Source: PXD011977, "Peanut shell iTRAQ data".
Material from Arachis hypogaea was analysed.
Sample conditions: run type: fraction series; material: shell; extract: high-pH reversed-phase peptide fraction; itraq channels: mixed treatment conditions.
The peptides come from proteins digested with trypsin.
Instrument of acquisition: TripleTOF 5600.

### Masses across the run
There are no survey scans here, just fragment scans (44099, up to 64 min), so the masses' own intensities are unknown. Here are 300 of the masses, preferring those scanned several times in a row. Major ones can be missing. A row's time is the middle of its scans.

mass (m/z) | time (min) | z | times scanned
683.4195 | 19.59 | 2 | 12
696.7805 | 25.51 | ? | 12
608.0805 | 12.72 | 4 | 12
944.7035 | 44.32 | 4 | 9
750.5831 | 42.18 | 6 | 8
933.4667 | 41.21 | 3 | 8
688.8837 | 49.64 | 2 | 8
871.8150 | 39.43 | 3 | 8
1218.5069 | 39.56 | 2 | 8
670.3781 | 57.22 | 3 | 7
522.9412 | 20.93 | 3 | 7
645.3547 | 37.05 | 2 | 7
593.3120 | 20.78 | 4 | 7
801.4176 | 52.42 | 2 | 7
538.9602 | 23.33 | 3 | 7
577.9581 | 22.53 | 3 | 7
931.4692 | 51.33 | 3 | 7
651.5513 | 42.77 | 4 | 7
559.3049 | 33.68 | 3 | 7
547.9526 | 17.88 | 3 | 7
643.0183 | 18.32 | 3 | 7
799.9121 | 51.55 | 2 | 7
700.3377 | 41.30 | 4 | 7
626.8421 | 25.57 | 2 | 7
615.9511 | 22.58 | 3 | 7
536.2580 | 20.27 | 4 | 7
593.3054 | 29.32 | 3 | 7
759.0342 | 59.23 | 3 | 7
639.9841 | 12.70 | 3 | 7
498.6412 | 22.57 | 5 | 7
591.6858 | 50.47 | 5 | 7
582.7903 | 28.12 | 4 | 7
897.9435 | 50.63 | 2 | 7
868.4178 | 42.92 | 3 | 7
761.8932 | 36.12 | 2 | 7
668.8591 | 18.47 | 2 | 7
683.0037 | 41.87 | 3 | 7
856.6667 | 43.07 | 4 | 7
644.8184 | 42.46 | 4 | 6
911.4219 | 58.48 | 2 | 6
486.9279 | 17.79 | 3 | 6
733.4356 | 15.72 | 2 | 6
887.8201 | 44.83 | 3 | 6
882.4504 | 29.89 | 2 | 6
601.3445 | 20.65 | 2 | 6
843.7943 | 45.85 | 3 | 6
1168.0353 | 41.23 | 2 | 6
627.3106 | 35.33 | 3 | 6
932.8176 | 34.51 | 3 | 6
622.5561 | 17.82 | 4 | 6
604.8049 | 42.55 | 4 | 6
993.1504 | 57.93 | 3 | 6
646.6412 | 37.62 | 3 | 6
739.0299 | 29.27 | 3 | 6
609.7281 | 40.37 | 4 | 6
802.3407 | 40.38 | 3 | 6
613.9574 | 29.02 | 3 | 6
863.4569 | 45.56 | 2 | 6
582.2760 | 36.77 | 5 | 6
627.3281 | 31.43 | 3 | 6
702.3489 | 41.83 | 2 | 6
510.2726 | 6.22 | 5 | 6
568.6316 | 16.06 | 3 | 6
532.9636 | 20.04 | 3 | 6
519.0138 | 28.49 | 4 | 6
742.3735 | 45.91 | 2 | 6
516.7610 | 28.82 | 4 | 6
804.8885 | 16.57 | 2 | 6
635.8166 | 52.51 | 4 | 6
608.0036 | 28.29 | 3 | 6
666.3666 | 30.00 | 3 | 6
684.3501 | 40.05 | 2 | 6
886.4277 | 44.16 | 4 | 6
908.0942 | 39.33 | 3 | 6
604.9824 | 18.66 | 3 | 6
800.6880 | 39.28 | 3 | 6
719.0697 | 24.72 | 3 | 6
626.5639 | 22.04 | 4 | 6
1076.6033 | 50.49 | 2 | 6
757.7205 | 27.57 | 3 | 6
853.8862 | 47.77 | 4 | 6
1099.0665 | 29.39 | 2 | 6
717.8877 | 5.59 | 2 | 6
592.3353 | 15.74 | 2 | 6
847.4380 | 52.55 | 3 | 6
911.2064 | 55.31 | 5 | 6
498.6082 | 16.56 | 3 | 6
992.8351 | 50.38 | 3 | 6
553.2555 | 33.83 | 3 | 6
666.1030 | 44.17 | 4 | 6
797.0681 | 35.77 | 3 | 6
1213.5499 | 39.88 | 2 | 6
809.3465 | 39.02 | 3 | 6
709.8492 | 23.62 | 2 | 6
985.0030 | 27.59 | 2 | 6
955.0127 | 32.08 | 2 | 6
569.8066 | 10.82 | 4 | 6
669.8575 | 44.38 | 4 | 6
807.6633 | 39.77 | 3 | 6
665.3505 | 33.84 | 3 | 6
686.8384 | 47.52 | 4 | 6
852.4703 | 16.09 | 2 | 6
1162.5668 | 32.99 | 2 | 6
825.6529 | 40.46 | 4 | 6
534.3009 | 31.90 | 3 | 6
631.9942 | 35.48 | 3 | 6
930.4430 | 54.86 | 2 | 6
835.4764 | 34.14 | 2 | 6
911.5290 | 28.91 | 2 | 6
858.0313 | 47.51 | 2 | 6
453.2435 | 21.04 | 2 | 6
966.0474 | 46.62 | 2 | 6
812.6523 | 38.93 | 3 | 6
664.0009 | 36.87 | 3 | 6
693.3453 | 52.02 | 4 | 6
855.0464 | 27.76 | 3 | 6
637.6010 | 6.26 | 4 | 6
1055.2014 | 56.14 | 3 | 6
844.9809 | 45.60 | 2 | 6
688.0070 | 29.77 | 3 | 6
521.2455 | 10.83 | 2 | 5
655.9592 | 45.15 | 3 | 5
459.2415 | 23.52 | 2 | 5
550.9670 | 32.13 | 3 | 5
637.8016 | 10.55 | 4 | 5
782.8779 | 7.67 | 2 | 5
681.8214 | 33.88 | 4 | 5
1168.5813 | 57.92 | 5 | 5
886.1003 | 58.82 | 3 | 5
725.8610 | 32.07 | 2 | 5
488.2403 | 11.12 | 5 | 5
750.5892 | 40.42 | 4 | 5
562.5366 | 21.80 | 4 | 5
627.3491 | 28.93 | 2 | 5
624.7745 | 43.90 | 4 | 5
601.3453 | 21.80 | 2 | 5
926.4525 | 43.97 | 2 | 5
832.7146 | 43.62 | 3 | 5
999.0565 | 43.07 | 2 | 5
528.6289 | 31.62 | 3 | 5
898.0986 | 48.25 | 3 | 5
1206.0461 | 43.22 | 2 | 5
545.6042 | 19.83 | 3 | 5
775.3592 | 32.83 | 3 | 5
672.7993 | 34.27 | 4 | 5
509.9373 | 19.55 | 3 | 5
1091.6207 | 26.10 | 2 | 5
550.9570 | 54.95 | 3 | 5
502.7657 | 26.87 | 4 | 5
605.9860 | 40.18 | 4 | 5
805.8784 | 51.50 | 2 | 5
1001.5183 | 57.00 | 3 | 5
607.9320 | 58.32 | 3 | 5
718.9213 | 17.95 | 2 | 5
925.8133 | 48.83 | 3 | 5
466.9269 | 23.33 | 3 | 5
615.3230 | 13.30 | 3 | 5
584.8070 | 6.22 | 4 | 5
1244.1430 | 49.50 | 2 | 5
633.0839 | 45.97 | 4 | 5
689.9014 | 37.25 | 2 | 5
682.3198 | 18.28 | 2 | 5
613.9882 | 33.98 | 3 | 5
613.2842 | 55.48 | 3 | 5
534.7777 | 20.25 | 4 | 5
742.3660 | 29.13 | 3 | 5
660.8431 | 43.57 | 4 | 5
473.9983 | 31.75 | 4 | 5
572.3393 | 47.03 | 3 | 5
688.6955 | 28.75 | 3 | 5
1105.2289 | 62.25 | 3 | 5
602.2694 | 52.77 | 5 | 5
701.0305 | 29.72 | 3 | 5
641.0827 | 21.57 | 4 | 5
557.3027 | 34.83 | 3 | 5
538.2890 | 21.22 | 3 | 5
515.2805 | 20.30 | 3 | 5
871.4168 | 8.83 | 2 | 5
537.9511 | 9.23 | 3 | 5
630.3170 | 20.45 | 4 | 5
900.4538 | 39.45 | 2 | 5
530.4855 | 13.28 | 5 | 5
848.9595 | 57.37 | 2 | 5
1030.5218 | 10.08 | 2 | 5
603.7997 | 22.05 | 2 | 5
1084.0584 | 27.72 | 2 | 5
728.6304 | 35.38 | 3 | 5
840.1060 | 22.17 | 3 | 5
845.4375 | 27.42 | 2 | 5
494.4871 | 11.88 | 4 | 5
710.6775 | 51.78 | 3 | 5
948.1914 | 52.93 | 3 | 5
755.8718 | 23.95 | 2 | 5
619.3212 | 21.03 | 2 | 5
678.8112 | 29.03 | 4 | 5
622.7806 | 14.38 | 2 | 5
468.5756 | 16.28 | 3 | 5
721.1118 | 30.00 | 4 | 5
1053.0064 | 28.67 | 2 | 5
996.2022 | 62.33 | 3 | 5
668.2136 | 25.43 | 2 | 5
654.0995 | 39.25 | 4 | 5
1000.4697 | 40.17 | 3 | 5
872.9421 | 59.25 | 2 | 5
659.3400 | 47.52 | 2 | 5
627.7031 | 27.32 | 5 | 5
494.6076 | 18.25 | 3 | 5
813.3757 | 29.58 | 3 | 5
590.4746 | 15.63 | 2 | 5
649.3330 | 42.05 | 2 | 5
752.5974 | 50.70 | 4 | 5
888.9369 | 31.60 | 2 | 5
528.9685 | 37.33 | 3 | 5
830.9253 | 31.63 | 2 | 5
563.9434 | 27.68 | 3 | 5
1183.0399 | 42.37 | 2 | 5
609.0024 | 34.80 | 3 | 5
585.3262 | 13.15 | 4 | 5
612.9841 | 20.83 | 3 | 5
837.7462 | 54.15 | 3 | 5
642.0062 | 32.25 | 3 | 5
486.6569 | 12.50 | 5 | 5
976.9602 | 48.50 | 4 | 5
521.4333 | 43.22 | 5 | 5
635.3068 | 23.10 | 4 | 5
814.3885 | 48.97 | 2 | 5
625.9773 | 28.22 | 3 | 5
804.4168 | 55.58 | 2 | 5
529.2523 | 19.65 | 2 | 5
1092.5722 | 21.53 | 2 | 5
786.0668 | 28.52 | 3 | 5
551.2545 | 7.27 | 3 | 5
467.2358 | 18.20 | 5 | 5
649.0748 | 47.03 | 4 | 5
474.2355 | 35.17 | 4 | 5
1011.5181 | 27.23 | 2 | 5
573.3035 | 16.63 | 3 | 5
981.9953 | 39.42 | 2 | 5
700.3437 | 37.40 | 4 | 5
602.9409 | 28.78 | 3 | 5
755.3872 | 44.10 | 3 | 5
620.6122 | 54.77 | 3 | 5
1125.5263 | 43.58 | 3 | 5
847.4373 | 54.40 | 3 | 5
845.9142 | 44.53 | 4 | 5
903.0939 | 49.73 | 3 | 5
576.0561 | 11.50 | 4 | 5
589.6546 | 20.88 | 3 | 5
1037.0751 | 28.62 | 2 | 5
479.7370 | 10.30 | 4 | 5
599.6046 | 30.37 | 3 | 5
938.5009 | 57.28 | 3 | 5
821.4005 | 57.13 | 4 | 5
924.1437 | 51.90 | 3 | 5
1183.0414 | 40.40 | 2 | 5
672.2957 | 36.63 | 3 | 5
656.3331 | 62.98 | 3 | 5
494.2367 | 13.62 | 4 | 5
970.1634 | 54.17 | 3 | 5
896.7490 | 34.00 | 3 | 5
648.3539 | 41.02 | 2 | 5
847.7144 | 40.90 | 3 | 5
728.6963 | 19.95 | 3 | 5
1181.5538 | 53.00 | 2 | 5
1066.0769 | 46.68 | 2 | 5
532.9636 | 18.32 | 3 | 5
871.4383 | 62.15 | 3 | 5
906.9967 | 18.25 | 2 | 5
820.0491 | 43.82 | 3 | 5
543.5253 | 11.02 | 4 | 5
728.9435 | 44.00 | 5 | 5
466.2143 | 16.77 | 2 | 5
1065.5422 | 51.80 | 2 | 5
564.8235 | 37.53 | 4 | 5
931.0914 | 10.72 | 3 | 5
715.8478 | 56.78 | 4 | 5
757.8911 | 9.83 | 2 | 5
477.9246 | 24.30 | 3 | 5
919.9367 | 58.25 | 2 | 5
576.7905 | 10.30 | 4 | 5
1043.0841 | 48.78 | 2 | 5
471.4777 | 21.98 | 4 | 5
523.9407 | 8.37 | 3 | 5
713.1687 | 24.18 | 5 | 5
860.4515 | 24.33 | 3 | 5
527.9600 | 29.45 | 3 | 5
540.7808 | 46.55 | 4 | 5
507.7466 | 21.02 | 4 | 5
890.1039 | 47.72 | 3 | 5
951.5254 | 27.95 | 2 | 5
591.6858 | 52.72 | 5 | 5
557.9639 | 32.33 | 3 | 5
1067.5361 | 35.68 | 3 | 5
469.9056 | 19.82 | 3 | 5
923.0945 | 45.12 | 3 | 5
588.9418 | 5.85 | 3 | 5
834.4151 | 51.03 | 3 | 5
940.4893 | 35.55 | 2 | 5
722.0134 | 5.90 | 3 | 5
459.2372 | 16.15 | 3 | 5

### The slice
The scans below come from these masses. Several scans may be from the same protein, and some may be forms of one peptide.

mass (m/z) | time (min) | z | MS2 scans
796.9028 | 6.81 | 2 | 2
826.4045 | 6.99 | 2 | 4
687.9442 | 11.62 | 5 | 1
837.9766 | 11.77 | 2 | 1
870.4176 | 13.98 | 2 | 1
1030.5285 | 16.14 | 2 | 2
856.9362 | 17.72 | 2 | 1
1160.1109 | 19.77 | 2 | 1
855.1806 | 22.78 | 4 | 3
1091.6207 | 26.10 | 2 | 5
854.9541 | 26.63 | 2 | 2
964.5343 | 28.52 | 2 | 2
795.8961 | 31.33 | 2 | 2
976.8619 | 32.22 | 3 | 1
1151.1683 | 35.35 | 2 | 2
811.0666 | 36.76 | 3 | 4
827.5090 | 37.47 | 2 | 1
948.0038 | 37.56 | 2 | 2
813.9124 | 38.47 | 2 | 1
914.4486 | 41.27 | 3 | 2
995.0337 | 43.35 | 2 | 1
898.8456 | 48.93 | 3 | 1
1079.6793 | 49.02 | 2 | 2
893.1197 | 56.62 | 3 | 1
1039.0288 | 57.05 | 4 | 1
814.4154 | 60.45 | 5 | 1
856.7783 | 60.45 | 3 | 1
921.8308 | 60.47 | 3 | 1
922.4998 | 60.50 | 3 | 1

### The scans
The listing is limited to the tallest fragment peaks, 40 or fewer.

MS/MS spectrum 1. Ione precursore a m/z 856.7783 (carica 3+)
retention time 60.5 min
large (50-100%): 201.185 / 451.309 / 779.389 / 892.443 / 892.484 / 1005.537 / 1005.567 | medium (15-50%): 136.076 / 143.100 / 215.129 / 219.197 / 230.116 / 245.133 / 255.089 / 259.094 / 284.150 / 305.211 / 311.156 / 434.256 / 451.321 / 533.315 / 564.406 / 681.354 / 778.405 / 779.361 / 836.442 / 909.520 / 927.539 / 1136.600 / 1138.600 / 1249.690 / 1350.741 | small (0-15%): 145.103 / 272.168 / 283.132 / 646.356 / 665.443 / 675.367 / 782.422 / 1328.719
Annotated peaks: y1 (451.321), y2 (564.406), y3 (665.443), y5 (927.539), y10 2+ (782.422), b1 (434.256), b2 (533.315), b4 (779.389), b5 (892.484), b6 (1005.567), b7 (1136.600), b8 (1249.690), b9 (1350.741), y5-H2O (909.520), b3-H2O (646.356), internal TQ (230.116), internal IM (245.133), Imm-Y (136.076), cleaved tag (305.211)
Proposed sequence: [+304.2054]-EVMDLIMITQYFDTIK[+304.2054]
Estimated probability: 99%
Other possibilities: none in contention

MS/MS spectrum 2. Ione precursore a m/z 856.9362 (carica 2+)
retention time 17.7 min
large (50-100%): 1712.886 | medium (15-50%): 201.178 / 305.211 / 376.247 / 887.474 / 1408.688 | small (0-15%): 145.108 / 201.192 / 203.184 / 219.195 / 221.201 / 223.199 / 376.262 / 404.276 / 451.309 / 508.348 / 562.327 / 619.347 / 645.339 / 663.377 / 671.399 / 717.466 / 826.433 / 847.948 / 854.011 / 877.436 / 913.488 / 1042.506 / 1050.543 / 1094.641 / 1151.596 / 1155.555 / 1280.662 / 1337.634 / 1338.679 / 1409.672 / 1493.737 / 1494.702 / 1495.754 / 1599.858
Annotated peaks: y2 (508.348), y3 (671.399), y5 (887.474), y6 (1050.543), y7 (1151.596), b1 (376.247), b2 (562.327), b3 (663.377), b4 (826.433), b5 (913.488), b6 (1042.506), parent-H2O 2+ (847.948), cleaved tag (305.211)
Proposed sequence: [+304.2054]-AWTYSEYGK[+304.2054]
Estimated probability: 99%
Other possibilities: none in contention

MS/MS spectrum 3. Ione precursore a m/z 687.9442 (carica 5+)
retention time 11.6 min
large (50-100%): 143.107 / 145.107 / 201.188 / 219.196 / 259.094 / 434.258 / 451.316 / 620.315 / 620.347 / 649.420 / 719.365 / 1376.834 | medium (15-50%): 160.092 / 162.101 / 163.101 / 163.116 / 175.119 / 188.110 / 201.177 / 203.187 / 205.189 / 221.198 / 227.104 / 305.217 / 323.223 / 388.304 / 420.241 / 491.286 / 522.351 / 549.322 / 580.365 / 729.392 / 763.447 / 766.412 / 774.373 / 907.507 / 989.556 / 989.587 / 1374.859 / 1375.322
Annotated peaks: none made
Proposed sequence: no peptide assigned

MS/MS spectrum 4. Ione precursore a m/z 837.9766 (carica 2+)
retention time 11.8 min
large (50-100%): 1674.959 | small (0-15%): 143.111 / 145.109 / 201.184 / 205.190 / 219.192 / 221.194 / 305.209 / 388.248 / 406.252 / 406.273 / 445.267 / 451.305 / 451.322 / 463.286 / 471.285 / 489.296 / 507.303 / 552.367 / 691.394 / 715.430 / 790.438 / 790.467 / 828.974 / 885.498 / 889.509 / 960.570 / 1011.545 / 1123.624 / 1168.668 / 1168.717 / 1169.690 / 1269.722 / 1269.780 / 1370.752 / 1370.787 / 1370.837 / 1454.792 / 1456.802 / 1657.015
Annotated peaks: y1 (451.322), y2 (552.367), y3 (715.430), y8 (1168.668), y9 (1269.722), b1 (406.252), b2 (507.303), b4 (691.394), b5 (790.467), b7 (960.570), b8 (1123.624), b2-H2O (489.296)
Proposed sequence: [+304.2054]-TTPSVVAYTK[+304.2054]
Estimated probability: 99%
Other possibilities: none in contention

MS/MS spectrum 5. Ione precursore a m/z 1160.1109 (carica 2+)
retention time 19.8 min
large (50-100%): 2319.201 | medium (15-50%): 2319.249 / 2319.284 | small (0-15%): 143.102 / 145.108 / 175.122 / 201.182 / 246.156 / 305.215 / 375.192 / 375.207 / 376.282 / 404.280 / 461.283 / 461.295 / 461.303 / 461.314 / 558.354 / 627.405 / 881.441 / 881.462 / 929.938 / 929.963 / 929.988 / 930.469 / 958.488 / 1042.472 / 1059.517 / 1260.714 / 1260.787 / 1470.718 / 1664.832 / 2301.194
Annotated peaks: y1 (175.122), y2 (246.156), y3 (375.192), y10 (1059.517), y15 (1470.718), y17 (1664.832), y18 2+ (881.441), y19 2+ (929.963), y20 2+ (958.488), b1 (404.280), b2 (461.303), b3 (558.354), b11 (1260.714), y10-NH3 (1042.472), a1 (376.282), cleaved tag (305.215), y19 2+ M+1 (930.469)
Proposed sequence: [+304.2054]-VGPPPPPSGGLPGTLNSDEAR
Estimated probability: 90%
Other possibilities: none in contention

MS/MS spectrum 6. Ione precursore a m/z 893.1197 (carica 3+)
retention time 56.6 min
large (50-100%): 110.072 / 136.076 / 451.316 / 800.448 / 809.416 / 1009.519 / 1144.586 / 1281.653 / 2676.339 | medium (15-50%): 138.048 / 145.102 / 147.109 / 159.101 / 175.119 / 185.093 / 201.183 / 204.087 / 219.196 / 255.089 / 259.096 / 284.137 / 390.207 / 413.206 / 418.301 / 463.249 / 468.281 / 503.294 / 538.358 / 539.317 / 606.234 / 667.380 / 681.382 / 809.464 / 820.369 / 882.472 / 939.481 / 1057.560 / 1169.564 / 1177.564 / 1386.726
Annotated peaks: y1 (175.119), y3 (390.207), y4 (503.294), y7 (800.448), y9 (1057.560), y10 (1144.586), y11 (1281.653), b1 (418.301), b7 (1169.564), internal PSLLQ (539.317), Imm-H (110.072)
Proposed sequence: [+304.2054]-LFDEMTQLLHSEQPSLLQSR with an M+1 precursor
Estimated probability: 90%
Other possibilities: none in contention

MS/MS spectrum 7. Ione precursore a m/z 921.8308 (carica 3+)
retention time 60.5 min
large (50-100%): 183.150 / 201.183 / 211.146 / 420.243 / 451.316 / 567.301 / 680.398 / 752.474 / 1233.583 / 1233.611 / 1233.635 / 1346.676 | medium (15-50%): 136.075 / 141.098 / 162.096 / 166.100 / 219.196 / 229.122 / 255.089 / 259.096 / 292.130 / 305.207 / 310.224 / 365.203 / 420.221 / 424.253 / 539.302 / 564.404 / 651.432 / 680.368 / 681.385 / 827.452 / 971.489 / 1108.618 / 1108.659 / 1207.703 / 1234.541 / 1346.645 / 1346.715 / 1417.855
Annotated peaks: y1 (451.316), y2 (564.404), y3 (651.432), y4 (752.474), y7 (1108.659), y8 (1207.703), y10 (1417.855), b1 (420.243), b2 (567.301), b3 (680.398), b4 (827.452), b8 (1233.611), b9 (1346.676), a2 (539.302), internal FGS (292.130), internal PLVN (424.253)
Proposed sequence: [+304.2054]-DFLFGSFDIPLVNLETSLK[+304.2054]
Estimated probability: 99%
Other possibilities: none in contention

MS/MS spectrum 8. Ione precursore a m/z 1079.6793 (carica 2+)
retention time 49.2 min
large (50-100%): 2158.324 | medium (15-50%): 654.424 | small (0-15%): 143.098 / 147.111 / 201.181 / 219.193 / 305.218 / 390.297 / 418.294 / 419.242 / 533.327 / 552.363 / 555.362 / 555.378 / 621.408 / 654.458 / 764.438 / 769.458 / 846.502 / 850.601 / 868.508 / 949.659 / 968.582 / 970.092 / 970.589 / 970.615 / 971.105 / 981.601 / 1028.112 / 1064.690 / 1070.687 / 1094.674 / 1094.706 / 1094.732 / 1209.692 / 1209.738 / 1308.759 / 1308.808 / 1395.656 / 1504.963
Annotated peaks: y5 (555.362), y6 (654.424), y7 (769.458), y8 (868.508), y9 (981.601), y10 (1094.706), y11 (1209.738), y12 (1308.808), b1 (418.294), b2 (850.601), b3 (949.659), b4 (1064.690), b8 (1504.963), a1 (390.297), parent-H2O 2+ (1070.687)
Proposed sequence: [+304.2054]-LK[+304.2054]VDLIVDVPILGR
Estimated probability: 99%
Other possibilities: none in contention

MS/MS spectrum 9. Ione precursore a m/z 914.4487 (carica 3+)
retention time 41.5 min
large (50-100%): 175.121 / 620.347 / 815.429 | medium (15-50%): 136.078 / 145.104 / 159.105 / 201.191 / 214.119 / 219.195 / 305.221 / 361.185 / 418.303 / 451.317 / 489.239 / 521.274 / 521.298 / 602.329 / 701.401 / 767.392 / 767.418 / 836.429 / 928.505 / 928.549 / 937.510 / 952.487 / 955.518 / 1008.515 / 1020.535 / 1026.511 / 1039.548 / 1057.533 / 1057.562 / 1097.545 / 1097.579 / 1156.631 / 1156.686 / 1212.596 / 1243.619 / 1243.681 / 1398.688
Annotated peaks: y1 (175.121), y3 (361.185), y4 (489.239), y5 (602.329), y6 (701.401), y7 (815.429), y8 (928.505), y9 (1057.562), y10 (1156.631), y11 (1243.681), b3 (620.347), b4 (767.418), b6 (955.518), b8 (1097.579), b9 (1212.596), y9-H2O (1039.548), b5-H2O (836.429), b6-H2O (937.510), b7-H2O (1008.515), internal NV (214.119)
Proposed sequence: [+304.2054]-SEVFSTAADGQTSVEINVLQGER
Estimated probability: 99%
Other possibilities: none in contention

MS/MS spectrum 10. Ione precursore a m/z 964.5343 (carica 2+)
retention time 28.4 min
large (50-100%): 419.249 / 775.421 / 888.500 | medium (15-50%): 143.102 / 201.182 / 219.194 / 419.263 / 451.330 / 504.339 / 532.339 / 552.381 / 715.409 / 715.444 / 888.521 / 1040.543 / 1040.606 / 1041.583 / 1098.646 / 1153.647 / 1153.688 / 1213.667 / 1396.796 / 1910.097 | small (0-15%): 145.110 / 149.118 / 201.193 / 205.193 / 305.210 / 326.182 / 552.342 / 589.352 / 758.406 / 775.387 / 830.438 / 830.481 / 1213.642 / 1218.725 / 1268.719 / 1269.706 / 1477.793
Annotated peaks: y6 (1040.606), y7 (1153.688), y8 (1268.719), b1 (419.249), b2 (532.339), b3 (589.352), b5 (775.421), b6 (888.500), b8 (1098.646), b9 (1213.667), b11 (1477.793), b5-NH3 (758.406), a2 (504.339), cleaved tag (305.210)
Proposed sequence: [+304.2054]-NLGADLPIDYTK[+304.2054]
Estimated probability: 99%
Other possibilities: none in contention

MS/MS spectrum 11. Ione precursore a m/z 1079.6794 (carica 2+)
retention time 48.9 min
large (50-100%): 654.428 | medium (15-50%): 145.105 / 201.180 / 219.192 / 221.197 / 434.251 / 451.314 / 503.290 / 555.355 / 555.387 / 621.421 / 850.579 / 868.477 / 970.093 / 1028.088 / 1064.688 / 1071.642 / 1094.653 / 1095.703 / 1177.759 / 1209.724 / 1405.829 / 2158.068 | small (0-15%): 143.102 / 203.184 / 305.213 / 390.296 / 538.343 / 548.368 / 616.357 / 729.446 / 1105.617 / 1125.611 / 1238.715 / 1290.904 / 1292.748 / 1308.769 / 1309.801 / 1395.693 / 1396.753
Same precursor as scan 8 and at about the same time. Recurring here: scan 8's b4, y5, y6 and y11.
Annotated peaks: y5 (555.355), y6 (654.428), y11 (1209.724), y12 (1308.769), b2 (850.579), b4 (1064.688), b5 (1177.759), y5-NH3 (538.343), a1 (390.296), cleaved tag (305.213)
Proposed sequence: [+304.2054]-LK[+304.2054]VDLIVDVPILGR
Estimated probability: 90%
Other possibilities: none in contention

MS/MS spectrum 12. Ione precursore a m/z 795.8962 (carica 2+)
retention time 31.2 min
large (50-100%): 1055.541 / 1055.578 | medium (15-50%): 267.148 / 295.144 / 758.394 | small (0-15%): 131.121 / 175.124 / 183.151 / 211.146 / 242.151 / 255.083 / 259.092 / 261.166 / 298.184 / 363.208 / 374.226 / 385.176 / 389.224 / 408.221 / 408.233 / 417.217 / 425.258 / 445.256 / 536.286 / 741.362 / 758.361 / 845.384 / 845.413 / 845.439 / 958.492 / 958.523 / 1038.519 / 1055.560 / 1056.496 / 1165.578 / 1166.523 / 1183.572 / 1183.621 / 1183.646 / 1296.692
Annotated peaks: y4 (445.256), y7 (758.394), y8 (845.413), y9 (958.492), y10 (1055.541), y11 (1183.621), y12 (1296.692), b2 (295.144), b3 (408.233), b4 (536.286), y7-NH3 (741.362), y10-NH3 (1038.519), y11-H2O (1165.578), a2 (267.148), internal PL-CO (183.151), internal PL (211.146), internal LQ (242.151)
Proposed sequence: FFLQPLSPSEAAQR
Estimated probability: 99%
Other possibilities: none in contention

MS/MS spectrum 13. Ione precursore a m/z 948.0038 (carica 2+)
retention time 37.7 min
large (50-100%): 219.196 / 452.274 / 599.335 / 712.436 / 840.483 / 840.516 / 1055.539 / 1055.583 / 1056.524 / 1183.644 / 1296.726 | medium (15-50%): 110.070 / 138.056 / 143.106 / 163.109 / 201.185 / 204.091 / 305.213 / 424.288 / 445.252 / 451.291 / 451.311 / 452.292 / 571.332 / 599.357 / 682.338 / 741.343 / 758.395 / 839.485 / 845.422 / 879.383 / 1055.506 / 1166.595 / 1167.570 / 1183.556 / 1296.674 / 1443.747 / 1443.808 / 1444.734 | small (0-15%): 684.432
Against scan 12, the neutral mass is about 304.22 Da heavier. The peaks in common include that scan's y4, y8, y10 and y12. Moved by the same mass: that scan's b2 to 599.357, b3 to 712.436, b4 to 840.483.
Annotated peaks: y4 (445.252), y8 (845.422), y10 (1055.539), y12 (1296.674), y13 (1443.747), b1 (452.274), b2 (599.357), b3 (712.436), b4 (840.483), y7-NH3 (741.343), y11-NH3 (1166.595), a1 (424.288), a3 (684.432), cleaved tag (305.213)
Proposed sequence: [+304.2054]-FFLQPLSPSEAAQR
Estimated probability: 90%
Other possibilities: none in contention

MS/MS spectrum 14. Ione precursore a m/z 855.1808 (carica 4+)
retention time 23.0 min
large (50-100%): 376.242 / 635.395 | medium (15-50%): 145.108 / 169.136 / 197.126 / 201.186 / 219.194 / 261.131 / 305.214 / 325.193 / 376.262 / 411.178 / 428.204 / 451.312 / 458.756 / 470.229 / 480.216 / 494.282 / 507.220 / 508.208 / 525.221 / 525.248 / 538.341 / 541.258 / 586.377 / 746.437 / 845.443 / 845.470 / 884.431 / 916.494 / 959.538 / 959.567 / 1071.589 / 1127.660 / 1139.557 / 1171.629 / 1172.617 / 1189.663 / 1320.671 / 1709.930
Annotated peaks: y1 (451.312), y2 (538.341), y3 (635.395), y6 (959.567), y8 (1127.660), b1 (376.242), b3 (586.377), b6 (845.470), b7 (916.494), b11 (1320.671), y4-NH3 (746.437), b10-H2O (1171.629), internal PPESN (525.221), internal PISGDA (541.258)
Proposed sequence: [+304.2054]-APISGDAATTMPPESNPYVSPAPVQPSK[+304.2054]
Estimated probability: 90%
Other possibilities: none in contention

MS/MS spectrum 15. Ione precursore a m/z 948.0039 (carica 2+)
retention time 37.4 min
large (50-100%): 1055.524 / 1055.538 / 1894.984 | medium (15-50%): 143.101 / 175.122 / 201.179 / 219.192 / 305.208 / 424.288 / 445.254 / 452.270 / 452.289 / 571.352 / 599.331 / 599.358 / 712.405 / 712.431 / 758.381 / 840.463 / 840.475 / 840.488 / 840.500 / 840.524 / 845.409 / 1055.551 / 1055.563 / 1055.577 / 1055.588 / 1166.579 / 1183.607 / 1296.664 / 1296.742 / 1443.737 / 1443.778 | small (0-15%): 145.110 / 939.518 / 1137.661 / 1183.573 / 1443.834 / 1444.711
The same precursor as scan 13 and at about the same time. The peaks in common include scan 13's b2, b3, b4, y4, y8, y10 and y13.
Annotated peaks: y1 (175.122), y4 (445.254), y7 (758.381), y8 (845.409), y10 (1055.551), y11 (1183.607), y13 (1443.778), b1 (452.289), b2 (599.358), b3 (712.431), b4 (840.488), b7 (1137.661), y11-NH3 (1166.579), a1 (424.288), a2 (571.352), parent-NH3 2+ (939.518)
Proposed sequence: [+304.2054]-FFLQPLSPSEAAQR
Estimated probability: 99%
Other possibilities: none in contention

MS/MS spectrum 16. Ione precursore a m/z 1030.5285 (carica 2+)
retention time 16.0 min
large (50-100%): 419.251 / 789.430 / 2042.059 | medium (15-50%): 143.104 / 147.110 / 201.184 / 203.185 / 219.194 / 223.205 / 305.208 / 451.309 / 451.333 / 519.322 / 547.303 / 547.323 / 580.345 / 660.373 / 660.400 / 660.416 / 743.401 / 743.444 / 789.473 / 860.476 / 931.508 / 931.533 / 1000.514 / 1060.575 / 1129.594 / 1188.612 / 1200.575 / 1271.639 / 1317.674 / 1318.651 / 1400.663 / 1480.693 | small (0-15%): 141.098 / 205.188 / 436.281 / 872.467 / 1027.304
Annotated peaks: y4 (872.467), y5 (1000.514), y8 (1271.639), y9 (1400.663), b1 (419.251), b2 (547.323), b3 (660.400), b4 (789.430), b5 (860.476), b6 (931.508), b7 (1060.575), b8 (1188.612), b9 (1317.674), b10 (1480.693), a2 (519.322)
Proposed sequence: [+304.2054]-NQIEAAEQEYEK[+304.2054]
Estimated probability: 99%
Other possibilities: none in contention

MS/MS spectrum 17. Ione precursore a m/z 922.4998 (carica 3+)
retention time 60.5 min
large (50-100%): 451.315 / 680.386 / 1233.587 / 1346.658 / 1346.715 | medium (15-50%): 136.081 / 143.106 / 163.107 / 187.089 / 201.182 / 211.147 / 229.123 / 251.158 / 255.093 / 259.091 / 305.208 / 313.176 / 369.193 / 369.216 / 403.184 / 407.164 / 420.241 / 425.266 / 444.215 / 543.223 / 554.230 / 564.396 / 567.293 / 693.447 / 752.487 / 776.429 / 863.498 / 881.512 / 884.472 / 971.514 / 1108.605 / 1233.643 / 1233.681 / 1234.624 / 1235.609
Annotated peaks: y1 (451.315), y2 (564.396), y4 (752.487), y5 (881.512), b1 (420.241), b2 (567.293), b3 (680.386), b5 (884.472), b6 (971.514), b8 (1233.587), b9 (1346.715), y5-H2O (863.498), cleaved tag (305.208)
Proposed sequence: [+304.2054]-DFLFGSFDIPLVNLETSLK[+304.2054] with an M+2 precursor
Estimated probability: 80%
Other possibilities: [+304.2054]-DFLFGSFDIPLVN[+0.9840]LETSLK[+304.2054] with an M+1 precursor - 20%
The extra dalton could be deamidation or an isotope peak.

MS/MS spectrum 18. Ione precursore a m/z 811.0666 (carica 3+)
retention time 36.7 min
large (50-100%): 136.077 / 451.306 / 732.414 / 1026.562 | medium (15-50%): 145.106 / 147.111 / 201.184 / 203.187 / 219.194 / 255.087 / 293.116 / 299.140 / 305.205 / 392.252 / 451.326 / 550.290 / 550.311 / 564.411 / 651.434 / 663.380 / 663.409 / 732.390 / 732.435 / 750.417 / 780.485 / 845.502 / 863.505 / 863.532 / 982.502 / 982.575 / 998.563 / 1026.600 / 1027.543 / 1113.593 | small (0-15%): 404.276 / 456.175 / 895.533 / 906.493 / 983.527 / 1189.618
Annotated peaks: y1 (451.326), y2 (564.411), y3 (651.434), y4 (780.485), y7 (1113.593), b1 (392.252), b3 (550.311), b4 (663.409), b5 (750.417), b6 (863.505), b7 (1026.562), b8 (1189.618), b5-H2O (732.414), b6-H2O (845.502), internal YE (293.116), internal YYE (456.175), Imm-Y (136.077)
Proposed sequence: [+304.2054]-STGISLYYEMSDESLK[+304.2054]
Estimated probability: 99%
Other possibilities: none in contention

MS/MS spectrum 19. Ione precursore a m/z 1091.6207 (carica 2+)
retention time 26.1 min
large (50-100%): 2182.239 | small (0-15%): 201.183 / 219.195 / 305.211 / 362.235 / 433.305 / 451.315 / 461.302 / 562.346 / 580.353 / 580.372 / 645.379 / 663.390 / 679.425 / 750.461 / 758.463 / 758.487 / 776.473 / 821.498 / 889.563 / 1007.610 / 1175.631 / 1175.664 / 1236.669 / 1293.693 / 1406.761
Annotated peaks: y1 (451.315), y2 (580.353), y3 (679.425), y4 (750.461), y5 (821.498), y7 (1007.610), y10 (1236.669), y11 (1293.693), y12 (1406.761), b1 (362.235), b2 (461.302), b3 (562.346), b4 (663.390), b5 (776.473), b6 (889.563), b10 (1175.664), b4-H2O (645.379), b5-H2O (758.463), a2 (433.305), parent (2182.239), cleaved tag (305.211)
Proposed sequence: [+304.2054]-GVTTIIGGGDSVAAVEK[+304.2054]
Estimated probability: 99%
Other possibilities: none in contention

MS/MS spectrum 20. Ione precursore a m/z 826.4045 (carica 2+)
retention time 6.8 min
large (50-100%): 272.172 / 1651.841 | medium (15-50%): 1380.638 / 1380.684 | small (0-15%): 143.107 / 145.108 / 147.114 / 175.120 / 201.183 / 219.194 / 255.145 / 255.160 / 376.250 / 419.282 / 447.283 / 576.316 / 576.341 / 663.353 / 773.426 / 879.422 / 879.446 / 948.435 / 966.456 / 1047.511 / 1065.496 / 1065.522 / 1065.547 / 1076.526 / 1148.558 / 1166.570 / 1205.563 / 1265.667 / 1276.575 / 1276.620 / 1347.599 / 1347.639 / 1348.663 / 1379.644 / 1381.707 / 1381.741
Annotated peaks: y1 (175.120), y2 (272.172), y7 (773.426), y10 (1076.526), y11 (1205.563), y12 (1276.620), b1 (376.250), b2 (447.283), b3 (576.341), b4 (663.353), b6 (879.446), b7 (966.456), b8 (1065.547), b9 (1166.570), b10 (1265.667), b11 (1380.684), y2-NH3 (255.145), b8-H2O (1047.511), b9-H2O (1148.558), parent (1651.841)
Proposed sequence: [+304.2054]-AAESSESVTVDPR
Estimated probability: 99%
Other possibilities: none in contention

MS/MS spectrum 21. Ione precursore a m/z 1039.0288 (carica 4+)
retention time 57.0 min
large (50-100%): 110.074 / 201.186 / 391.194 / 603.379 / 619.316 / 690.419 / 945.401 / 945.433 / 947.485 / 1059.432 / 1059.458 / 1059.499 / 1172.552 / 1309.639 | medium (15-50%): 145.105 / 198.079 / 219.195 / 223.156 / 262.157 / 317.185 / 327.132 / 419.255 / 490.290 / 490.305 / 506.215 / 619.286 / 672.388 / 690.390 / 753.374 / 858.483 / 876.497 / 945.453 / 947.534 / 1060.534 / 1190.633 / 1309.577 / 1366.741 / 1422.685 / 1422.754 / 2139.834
Annotated peaks: y3 (391.194), y4 (506.215), y5 (619.316), y8 (945.433), y9 (1059.458), y10 (1172.552), y11 (1309.639), y12 (1422.685), b1 (419.255), b2 (490.290), b3 (603.379), b4 (690.419), b5 (876.497), b6 (947.534), b20 2+ (1422.754), b4-H2O (672.388), b5-H2O (858.483), internal PND (327.132), Imm-H (110.074)
Proposed sequence: [+304.2054]-NALSWALENLADK[+304.2054]GDTFYIIHINPNDLDESR
Estimated probability: 90%
Other possibilities: none in contention

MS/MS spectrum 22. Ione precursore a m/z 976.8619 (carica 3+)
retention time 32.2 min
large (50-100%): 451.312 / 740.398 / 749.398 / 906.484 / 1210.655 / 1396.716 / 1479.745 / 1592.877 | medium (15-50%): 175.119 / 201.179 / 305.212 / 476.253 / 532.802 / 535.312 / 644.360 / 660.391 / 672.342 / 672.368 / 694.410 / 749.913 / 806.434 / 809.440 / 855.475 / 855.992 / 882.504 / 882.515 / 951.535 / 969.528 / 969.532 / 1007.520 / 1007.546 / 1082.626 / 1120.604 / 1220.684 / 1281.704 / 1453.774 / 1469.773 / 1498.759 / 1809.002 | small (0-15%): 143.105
Annotated peaks: y1 (451.312), y3 (694.410), y4 (809.440), y5 (906.484), y6 (1007.520), y7 (1120.604), b2 (535.312), b3 (672.368), b5 (882.504), b6 (969.532), b7 (1082.626), b8 (1210.655), b9 (1281.704), b10 (1396.716), b11 2+ (749.398), b13 2+ (855.475), b14 (1809.002), b6-H2O (951.535), b7-H2O 2+ (532.802), b11-H2O (1479.745), b11-H2O 2+ (740.398), b12-H2O (1592.877), a3 (644.360), cleaved tag (305.212)
Proposed sequence: [+304.2054]-TEHPISLQADTLVVLTPDQDK[+304.2054]
Estimated probability: 99%
Other possibilities: none in contention

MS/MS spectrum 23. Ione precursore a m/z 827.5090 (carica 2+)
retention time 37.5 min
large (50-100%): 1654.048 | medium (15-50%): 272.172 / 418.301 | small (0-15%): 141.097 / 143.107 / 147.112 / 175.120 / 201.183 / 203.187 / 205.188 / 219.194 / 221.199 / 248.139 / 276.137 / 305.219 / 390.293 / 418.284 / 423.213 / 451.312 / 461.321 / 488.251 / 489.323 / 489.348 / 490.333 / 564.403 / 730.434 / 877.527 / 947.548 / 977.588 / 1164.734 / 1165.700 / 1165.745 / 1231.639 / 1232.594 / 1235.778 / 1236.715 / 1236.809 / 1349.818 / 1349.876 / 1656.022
Annotated peaks: y1 (451.312), y2 (564.403), y8 (1164.734), y9 (1235.778), b1 (418.301), b5 (730.434), y8 M+1 (1165.745)
Proposed sequence: [+304.2054]-LAPSGFVLLK[+304.2054] with an M+1 precursor
Estimated probability: 75%
Other possibilities: none in contention

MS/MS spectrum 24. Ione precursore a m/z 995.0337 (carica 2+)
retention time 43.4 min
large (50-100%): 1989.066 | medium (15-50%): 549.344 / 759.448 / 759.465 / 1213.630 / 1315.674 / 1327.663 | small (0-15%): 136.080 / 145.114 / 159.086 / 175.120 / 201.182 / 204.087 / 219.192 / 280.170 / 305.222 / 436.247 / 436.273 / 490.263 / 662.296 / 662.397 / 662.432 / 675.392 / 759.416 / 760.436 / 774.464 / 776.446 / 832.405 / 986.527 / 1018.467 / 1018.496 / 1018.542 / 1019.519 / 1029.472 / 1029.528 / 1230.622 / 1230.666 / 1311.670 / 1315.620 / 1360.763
Annotated peaks: y1 (175.120), y6 (662.397), y7 (759.448), y12 (1213.630), y13 (1327.663), b1 (436.247), b2 (549.344), b3 (662.432), b9 (1230.666), parent-NH3 2+ (986.527)
Proposed sequence: [+304.2054]-MLINPNAGDPFALGVR
Estimated probability: 90%
Other possibilities: none in contention

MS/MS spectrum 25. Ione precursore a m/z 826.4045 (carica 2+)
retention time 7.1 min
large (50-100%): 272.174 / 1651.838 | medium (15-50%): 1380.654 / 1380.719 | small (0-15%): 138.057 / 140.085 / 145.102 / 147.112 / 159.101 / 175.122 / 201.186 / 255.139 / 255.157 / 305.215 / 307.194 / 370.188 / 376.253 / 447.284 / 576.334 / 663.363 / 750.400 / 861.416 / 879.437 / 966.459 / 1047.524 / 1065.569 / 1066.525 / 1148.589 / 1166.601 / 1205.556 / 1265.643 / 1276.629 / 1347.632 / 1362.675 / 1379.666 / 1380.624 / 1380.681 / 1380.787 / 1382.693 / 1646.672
The same precursor as scan 20 and at about the same time. The peaks in common include that scan's b4, b6, b7, b10, b11, y1, y2 and y11.
Annotated peaks: y1 (175.122), y2 (272.174), y11 (1205.556), b1 (376.253), b2 (447.284), b3 (576.334), b4 (663.363), b5 (750.400), b6 (879.437), b7 (966.459), b9 (1166.601), b10 (1265.643), b11 (1380.681), b6-H2O (861.416), b8-H2O (1047.524), b9-H2O (1148.589), b11-H2O (1362.675), parent (1651.838), cleaved tag (305.215)
Proposed sequence: [+304.2054]-AAESSESVTVDPR
Estimated probability: 99%
Other possibilities: none in contention

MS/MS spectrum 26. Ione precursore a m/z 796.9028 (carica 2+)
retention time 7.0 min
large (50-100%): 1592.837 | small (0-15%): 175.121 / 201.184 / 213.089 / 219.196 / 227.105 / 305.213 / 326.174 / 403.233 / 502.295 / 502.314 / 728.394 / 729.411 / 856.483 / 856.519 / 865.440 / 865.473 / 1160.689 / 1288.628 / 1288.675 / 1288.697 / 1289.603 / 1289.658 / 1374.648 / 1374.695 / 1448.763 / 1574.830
Annotated peaks: y1 (175.121), y3 (403.233), y4 (502.295), y6 (728.394), y7 (1160.689), b5 (865.473), b2-H2O (213.089), cleaved tag (305.213)
Proposed sequence: [+42.0106]-STSDK[+304.2054]PEVVER
Estimated probability: 99%
Other possibilities: none in contention

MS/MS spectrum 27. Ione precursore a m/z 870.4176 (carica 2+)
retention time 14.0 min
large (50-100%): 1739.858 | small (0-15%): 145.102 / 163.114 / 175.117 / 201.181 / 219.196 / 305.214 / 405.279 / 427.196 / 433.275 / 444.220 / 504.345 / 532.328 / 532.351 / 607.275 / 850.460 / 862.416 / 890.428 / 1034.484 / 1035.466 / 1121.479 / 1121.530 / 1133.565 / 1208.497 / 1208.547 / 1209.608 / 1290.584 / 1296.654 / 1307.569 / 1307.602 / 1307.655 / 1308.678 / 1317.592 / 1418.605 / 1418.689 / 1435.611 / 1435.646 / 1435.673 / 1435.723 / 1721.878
Annotated peaks: y1 (175.117), y4 (444.220), y5 (607.275), y7 (890.428), y9 (1034.484), y10 (1121.479), y11 (1208.547), y12 (1307.602), b1 (433.275), b6 (850.460), b9 (1296.654), y4-NH3 (427.196), y12-NH3 (1290.584), a1 (405.279), a2 (504.345), parent (1739.858), cleaved tag (305.214)
Proposed sequence: [+304.2054]-QVSSGSPWYGPDR
Estimated probability: 99%
Other possibilities: none in contention

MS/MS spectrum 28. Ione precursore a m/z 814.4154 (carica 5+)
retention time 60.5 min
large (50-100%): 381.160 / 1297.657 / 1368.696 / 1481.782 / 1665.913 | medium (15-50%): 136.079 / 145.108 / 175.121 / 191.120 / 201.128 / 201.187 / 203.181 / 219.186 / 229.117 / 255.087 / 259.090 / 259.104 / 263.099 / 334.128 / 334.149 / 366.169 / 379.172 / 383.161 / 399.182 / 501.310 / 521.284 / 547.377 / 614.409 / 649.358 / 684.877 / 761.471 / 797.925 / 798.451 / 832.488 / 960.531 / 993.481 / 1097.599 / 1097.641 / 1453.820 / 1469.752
Annotated peaks: y1 (175.121), y4 (501.310), y5 (614.409), y6 (761.471), y7 (832.488), y9 (1097.641), y12 (1469.752), b2 (521.284), b6 2+ (649.358), b7 (1368.696), b7 2+ (684.877), b8 (1481.782), b10 (1665.913), a8 (1453.820)
Proposed sequence: [+304.2054]-SENK[+304.2054]DDALLAFQIAFDLVENEHQAFLLNVR
Estimated probability: 90%
Other possibilities: none in contention

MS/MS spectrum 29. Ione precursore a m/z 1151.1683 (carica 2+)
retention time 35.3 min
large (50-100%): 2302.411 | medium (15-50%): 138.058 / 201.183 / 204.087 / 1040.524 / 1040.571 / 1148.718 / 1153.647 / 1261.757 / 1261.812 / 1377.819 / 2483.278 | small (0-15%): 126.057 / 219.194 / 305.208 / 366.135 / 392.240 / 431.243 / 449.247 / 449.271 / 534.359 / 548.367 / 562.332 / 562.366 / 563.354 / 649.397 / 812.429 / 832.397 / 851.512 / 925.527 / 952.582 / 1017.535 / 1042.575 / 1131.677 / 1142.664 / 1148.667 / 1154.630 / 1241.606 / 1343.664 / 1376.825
Annotated peaks: y2 (548.367), y5 (952.582), y7 (1148.718), y8 (1261.812), y9 (1376.825), b1 (392.240), b2 (449.271), b6 (925.527), b7 (1040.571), b8 (1153.647), y7-NH3 (1131.677), a3 (534.359), parent-NH3 2+ (1142.664)
Proposed sequence: [+304.2054]-SGISYIDIPVTFRPK[+304.2054]
Estimated probability: 99%
Other possibilities: none in contention

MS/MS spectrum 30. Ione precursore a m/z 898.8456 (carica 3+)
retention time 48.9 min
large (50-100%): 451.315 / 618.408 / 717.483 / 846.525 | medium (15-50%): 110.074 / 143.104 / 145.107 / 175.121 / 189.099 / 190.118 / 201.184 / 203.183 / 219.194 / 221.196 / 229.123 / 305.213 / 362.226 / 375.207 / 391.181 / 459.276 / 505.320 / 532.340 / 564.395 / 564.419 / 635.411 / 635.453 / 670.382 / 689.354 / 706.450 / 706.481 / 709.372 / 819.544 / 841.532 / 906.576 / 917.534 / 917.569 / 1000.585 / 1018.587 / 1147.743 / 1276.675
Annotated peaks: y1 (451.315), y2 (564.395), y4 (706.481), y6 (906.576), y9 (1147.743), b2 (505.320), b3 (618.408), b4 (717.483), b5 (846.525), b6 (917.569), b7-H2O (1000.585), cleaved tag (305.213)
Proposed sequence: [+304.2054]-TVLVEATSGNTGIGLASIAALK[+304.2054]
Estimated probability: 90%
Other possibilities: none in contention

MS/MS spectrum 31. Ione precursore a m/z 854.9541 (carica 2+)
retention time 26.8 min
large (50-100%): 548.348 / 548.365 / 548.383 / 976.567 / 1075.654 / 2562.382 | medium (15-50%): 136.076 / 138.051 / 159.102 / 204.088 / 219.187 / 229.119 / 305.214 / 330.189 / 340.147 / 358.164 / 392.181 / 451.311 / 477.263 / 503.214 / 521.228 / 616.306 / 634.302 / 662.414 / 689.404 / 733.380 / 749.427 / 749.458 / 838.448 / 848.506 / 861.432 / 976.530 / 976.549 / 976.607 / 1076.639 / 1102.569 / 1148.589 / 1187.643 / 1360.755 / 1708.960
Annotated peaks: y1 (451.311), y2 (548.365), y3 (662.414), y4 (749.458), y5 (848.506), y7 (976.567), y8 (1075.654), b3 (358.164), b4 (521.228), b5 (634.302), b6 (733.380), b8 (861.432), b3-H2O (340.147), b4-H2O (503.214), b5-H2O (616.306), internal LD (229.119), internal LDY (392.181), Imm-Y (136.076), cleaved tag (305.214)
Proposed sequence: ELDYLVGAVSNPK[+304.2054]
Estimated probability: 99%
Other possibilities: none in contention

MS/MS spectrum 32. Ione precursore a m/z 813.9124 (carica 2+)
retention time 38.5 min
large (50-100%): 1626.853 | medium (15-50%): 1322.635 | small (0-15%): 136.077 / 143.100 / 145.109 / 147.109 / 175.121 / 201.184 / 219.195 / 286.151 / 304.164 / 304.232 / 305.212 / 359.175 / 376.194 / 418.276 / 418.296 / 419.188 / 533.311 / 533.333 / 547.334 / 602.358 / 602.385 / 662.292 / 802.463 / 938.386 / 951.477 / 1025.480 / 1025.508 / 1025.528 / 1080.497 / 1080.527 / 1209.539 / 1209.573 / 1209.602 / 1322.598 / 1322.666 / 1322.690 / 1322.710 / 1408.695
Annotated peaks: y1 (175.121), y3 (376.194), y5 (602.358), y8 (951.477), y9 (1080.527), y10 (1209.573), b1 (418.296), b2 (547.334), b6 (1025.508), parent (1626.853), cleaved tag (305.212)
Proposed sequence: [+304.2054]-LEESFDLINSR
Estimated probability: 99%
Other possibilities: none in contention

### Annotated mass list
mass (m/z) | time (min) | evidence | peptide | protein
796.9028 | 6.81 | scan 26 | [+42.0106]-STSDK[+304.2054]PEVVER | Water stress and hypersensitive response domain-containing protein (A0A445C427)
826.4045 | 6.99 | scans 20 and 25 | [+304.2054]-AAESSESVTVDPR | 26S proteasome non-ATPase regulatory subunit 1 homolog (A0A444ZUD7)
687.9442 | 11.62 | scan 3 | not assigned | -
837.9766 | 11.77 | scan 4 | [+304.2054]-TTPSVVAYTK[+304.2054] | Uncharacterized protein (A0A444ZC42)
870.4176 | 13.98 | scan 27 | [+304.2054]-QVSSGSPWYGPDR | Chlorophyll a-b binding protein, chloroplastic (A0A445CYP2)
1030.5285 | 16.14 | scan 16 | [+304.2054]-NQIEAAEQEYEK[+304.2054] | RuBisCO large subunit-binding protein subunit beta (A0A445CHG7)
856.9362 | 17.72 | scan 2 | [+304.2054]-AWTYSEYGK[+304.2054] | a variant or close relative of Enoyl reductase (ER) domain-containing protein (A0A444YTE4)
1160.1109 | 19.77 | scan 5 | [+304.2054]-VGPPPPPSGGLPGTLNSDEAR | 16 kDa subunit of oxygen evolving system of photosystem II (A0A445EH87)
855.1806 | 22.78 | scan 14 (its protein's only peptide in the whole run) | [+304.2054]-APISGDAATTMPPESNPYVSPAPVQPSK[+304.2054] | GRAM domain-containing protein (A0A445BTK8) (rests on one peptide)
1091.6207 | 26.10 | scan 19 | [+304.2054]-GVTTIIGGGDSVAAVEK[+304.2054] | Phosphoglycerate kinase (A0A444Y0J8)
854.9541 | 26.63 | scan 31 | ELDYLVGAVSNPK[+304.2054] | Phosphoglycerate kinase (A0A444Y0J8)
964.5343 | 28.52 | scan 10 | [+304.2054]-NLGADLPIDYTK[+304.2054] | Enoyl reductase (ER) domain-containing protein (A0A444YTE4)
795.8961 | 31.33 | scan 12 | FFLQPLSPSEAAQR | 16 kDa subunit of oxygen evolving system of photosystem II (A0A445EH87)
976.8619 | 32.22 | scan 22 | [+304.2054]-TEHPISLQADTLVVLTPDQDK[+304.2054] | Pyruvate kinase (A0A445AHK9)
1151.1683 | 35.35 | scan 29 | [+304.2054]-SGISYIDIPVTFRPK[+304.2054] | Water stress and hypersensitive response domain-containing protein (A0A445C427)
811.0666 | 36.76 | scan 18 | [+304.2054]-STGISLYYEMSDESLK[+304.2054] | a variant or close relative of Tr-type G domain-containing protein (A0A444Y212)
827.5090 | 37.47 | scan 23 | [+304.2054]-LAPSGFVLLK[+304.2054] with an M+1 precursor (uncertain) | 26S proteasome non-ATPase regulatory subunit 1 homolog (A0A444ZUD7), if the peptide is right
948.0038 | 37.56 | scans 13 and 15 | [+304.2054]-FFLQPLSPSEAAQR | 16 kDa subunit of oxygen evolving system of photosystem II (A0A445EH87)
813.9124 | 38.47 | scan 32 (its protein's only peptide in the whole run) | [+304.2054]-LEESFDLINSR | Aldehyde dehydrogenase (A0A445C9X6) (rests on one peptide)
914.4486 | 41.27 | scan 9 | [+304.2054]-SEVFSTAADGQTSVEINVLQGER | Uncharacterized protein (A0A444ZC42)
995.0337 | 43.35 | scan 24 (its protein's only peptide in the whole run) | [+304.2054]-MLINPNAGDPFALGVR | Protoporphyrinogen oxidase (A0A445BLL4) (rests on one peptide)
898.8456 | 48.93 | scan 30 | [+304.2054]-TVLVEATSGNTGIGLASIAALK[+304.2054] | Cysteine synthase (A0A444XM16)
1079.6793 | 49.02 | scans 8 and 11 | [+304.2054]-LK[+304.2054]VDLIVDVPILGR | Water stress and hypersensitive response domain-containing protein (A0A445C427)
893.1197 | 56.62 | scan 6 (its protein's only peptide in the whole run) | [+304.2054]-LFDEMTQLLHSEQPSLLQSR with an M+1 precursor | Thiamine pyrophosphokinase (A0A445E5W9) (rests on one peptide)
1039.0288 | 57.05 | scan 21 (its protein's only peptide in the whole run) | [+304.2054]-NALSWALENLADK[+304.2054]GDTFYIIHINPNDLDESR | UspA domain-containing protein (A0A445AJS0) (rests on one peptide)
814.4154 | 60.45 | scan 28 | [+304.2054]-SENK[+304.2054]DDALLAFQIAFDLVENEHQAFLLNVR | 26S proteasome non-ATPase regulatory subunit 1 homolog (A0A444ZUD7)
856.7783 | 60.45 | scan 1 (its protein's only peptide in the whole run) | [+304.2054]-EVMDLIMITQYFDTIK[+304.2054] | Band 7 domain-containing protein (A0A445D4Q6) (rests on one peptide)
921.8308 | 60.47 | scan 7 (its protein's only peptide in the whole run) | [+304.2054]-DFLFGSFDIPLVNLETSLK[+304.2054] | Coatomer subunit gamma (A0A445E3K4) (rests on one peptide)
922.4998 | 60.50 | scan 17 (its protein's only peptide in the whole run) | [+304.2054]-DFLFGSFDIPLVNLETSLK[+304.2054] with an M+2 precursor (uncertain) | Coatomer subunit gamma (A0A445E3K4) (rests on one peptide)

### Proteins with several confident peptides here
- Scans 2 and 10: 2 peptides of Enoyl reductase (ER) domain-containing protein (Ahy_B06g085054, A0A444YTE4) or of its close relatives.
- Scans 4 and 9: 2 peptides of Uncharacterized protein (Ahy_B04g069270, A0A444ZC42). These scans cover residues 102-111 and 485-507 of its 842 residues.
- Scans 5, 12, 13 and 15: 2 peptides of 16 kDa subunit of oxygen evolving system of photosystem II (Ahy_A02g009518, A0A445EH87). These scans cover residues 95-115 and 125-138 of its 236 residues.
- Scans 8, 11, 26 and 29: 3 peptides of Water stress and hypersensitive response domain-containing protein (Ahy_A07g031510, A0A445C427). These scans cover residues 2-12, 152-165 and 245-259 of its 324 residues.
- Scans 19 and 31: 2 peptides of Phosphoglycerate kinase (Ahy_B08g090732, A0A444Y0J8). These scans cover residues 179-191 and 377-393 of its 428 residues.
- Scans 20, 25 and 28: 2 peptides of 26S proteasome non-ATPase regulatory subunit 1 homolog (Ahy_B03g062436, A0A444ZUD7). These scans cover residues 146-158 and 268-297 of its 1027 residues. Scan 23 may belong here too.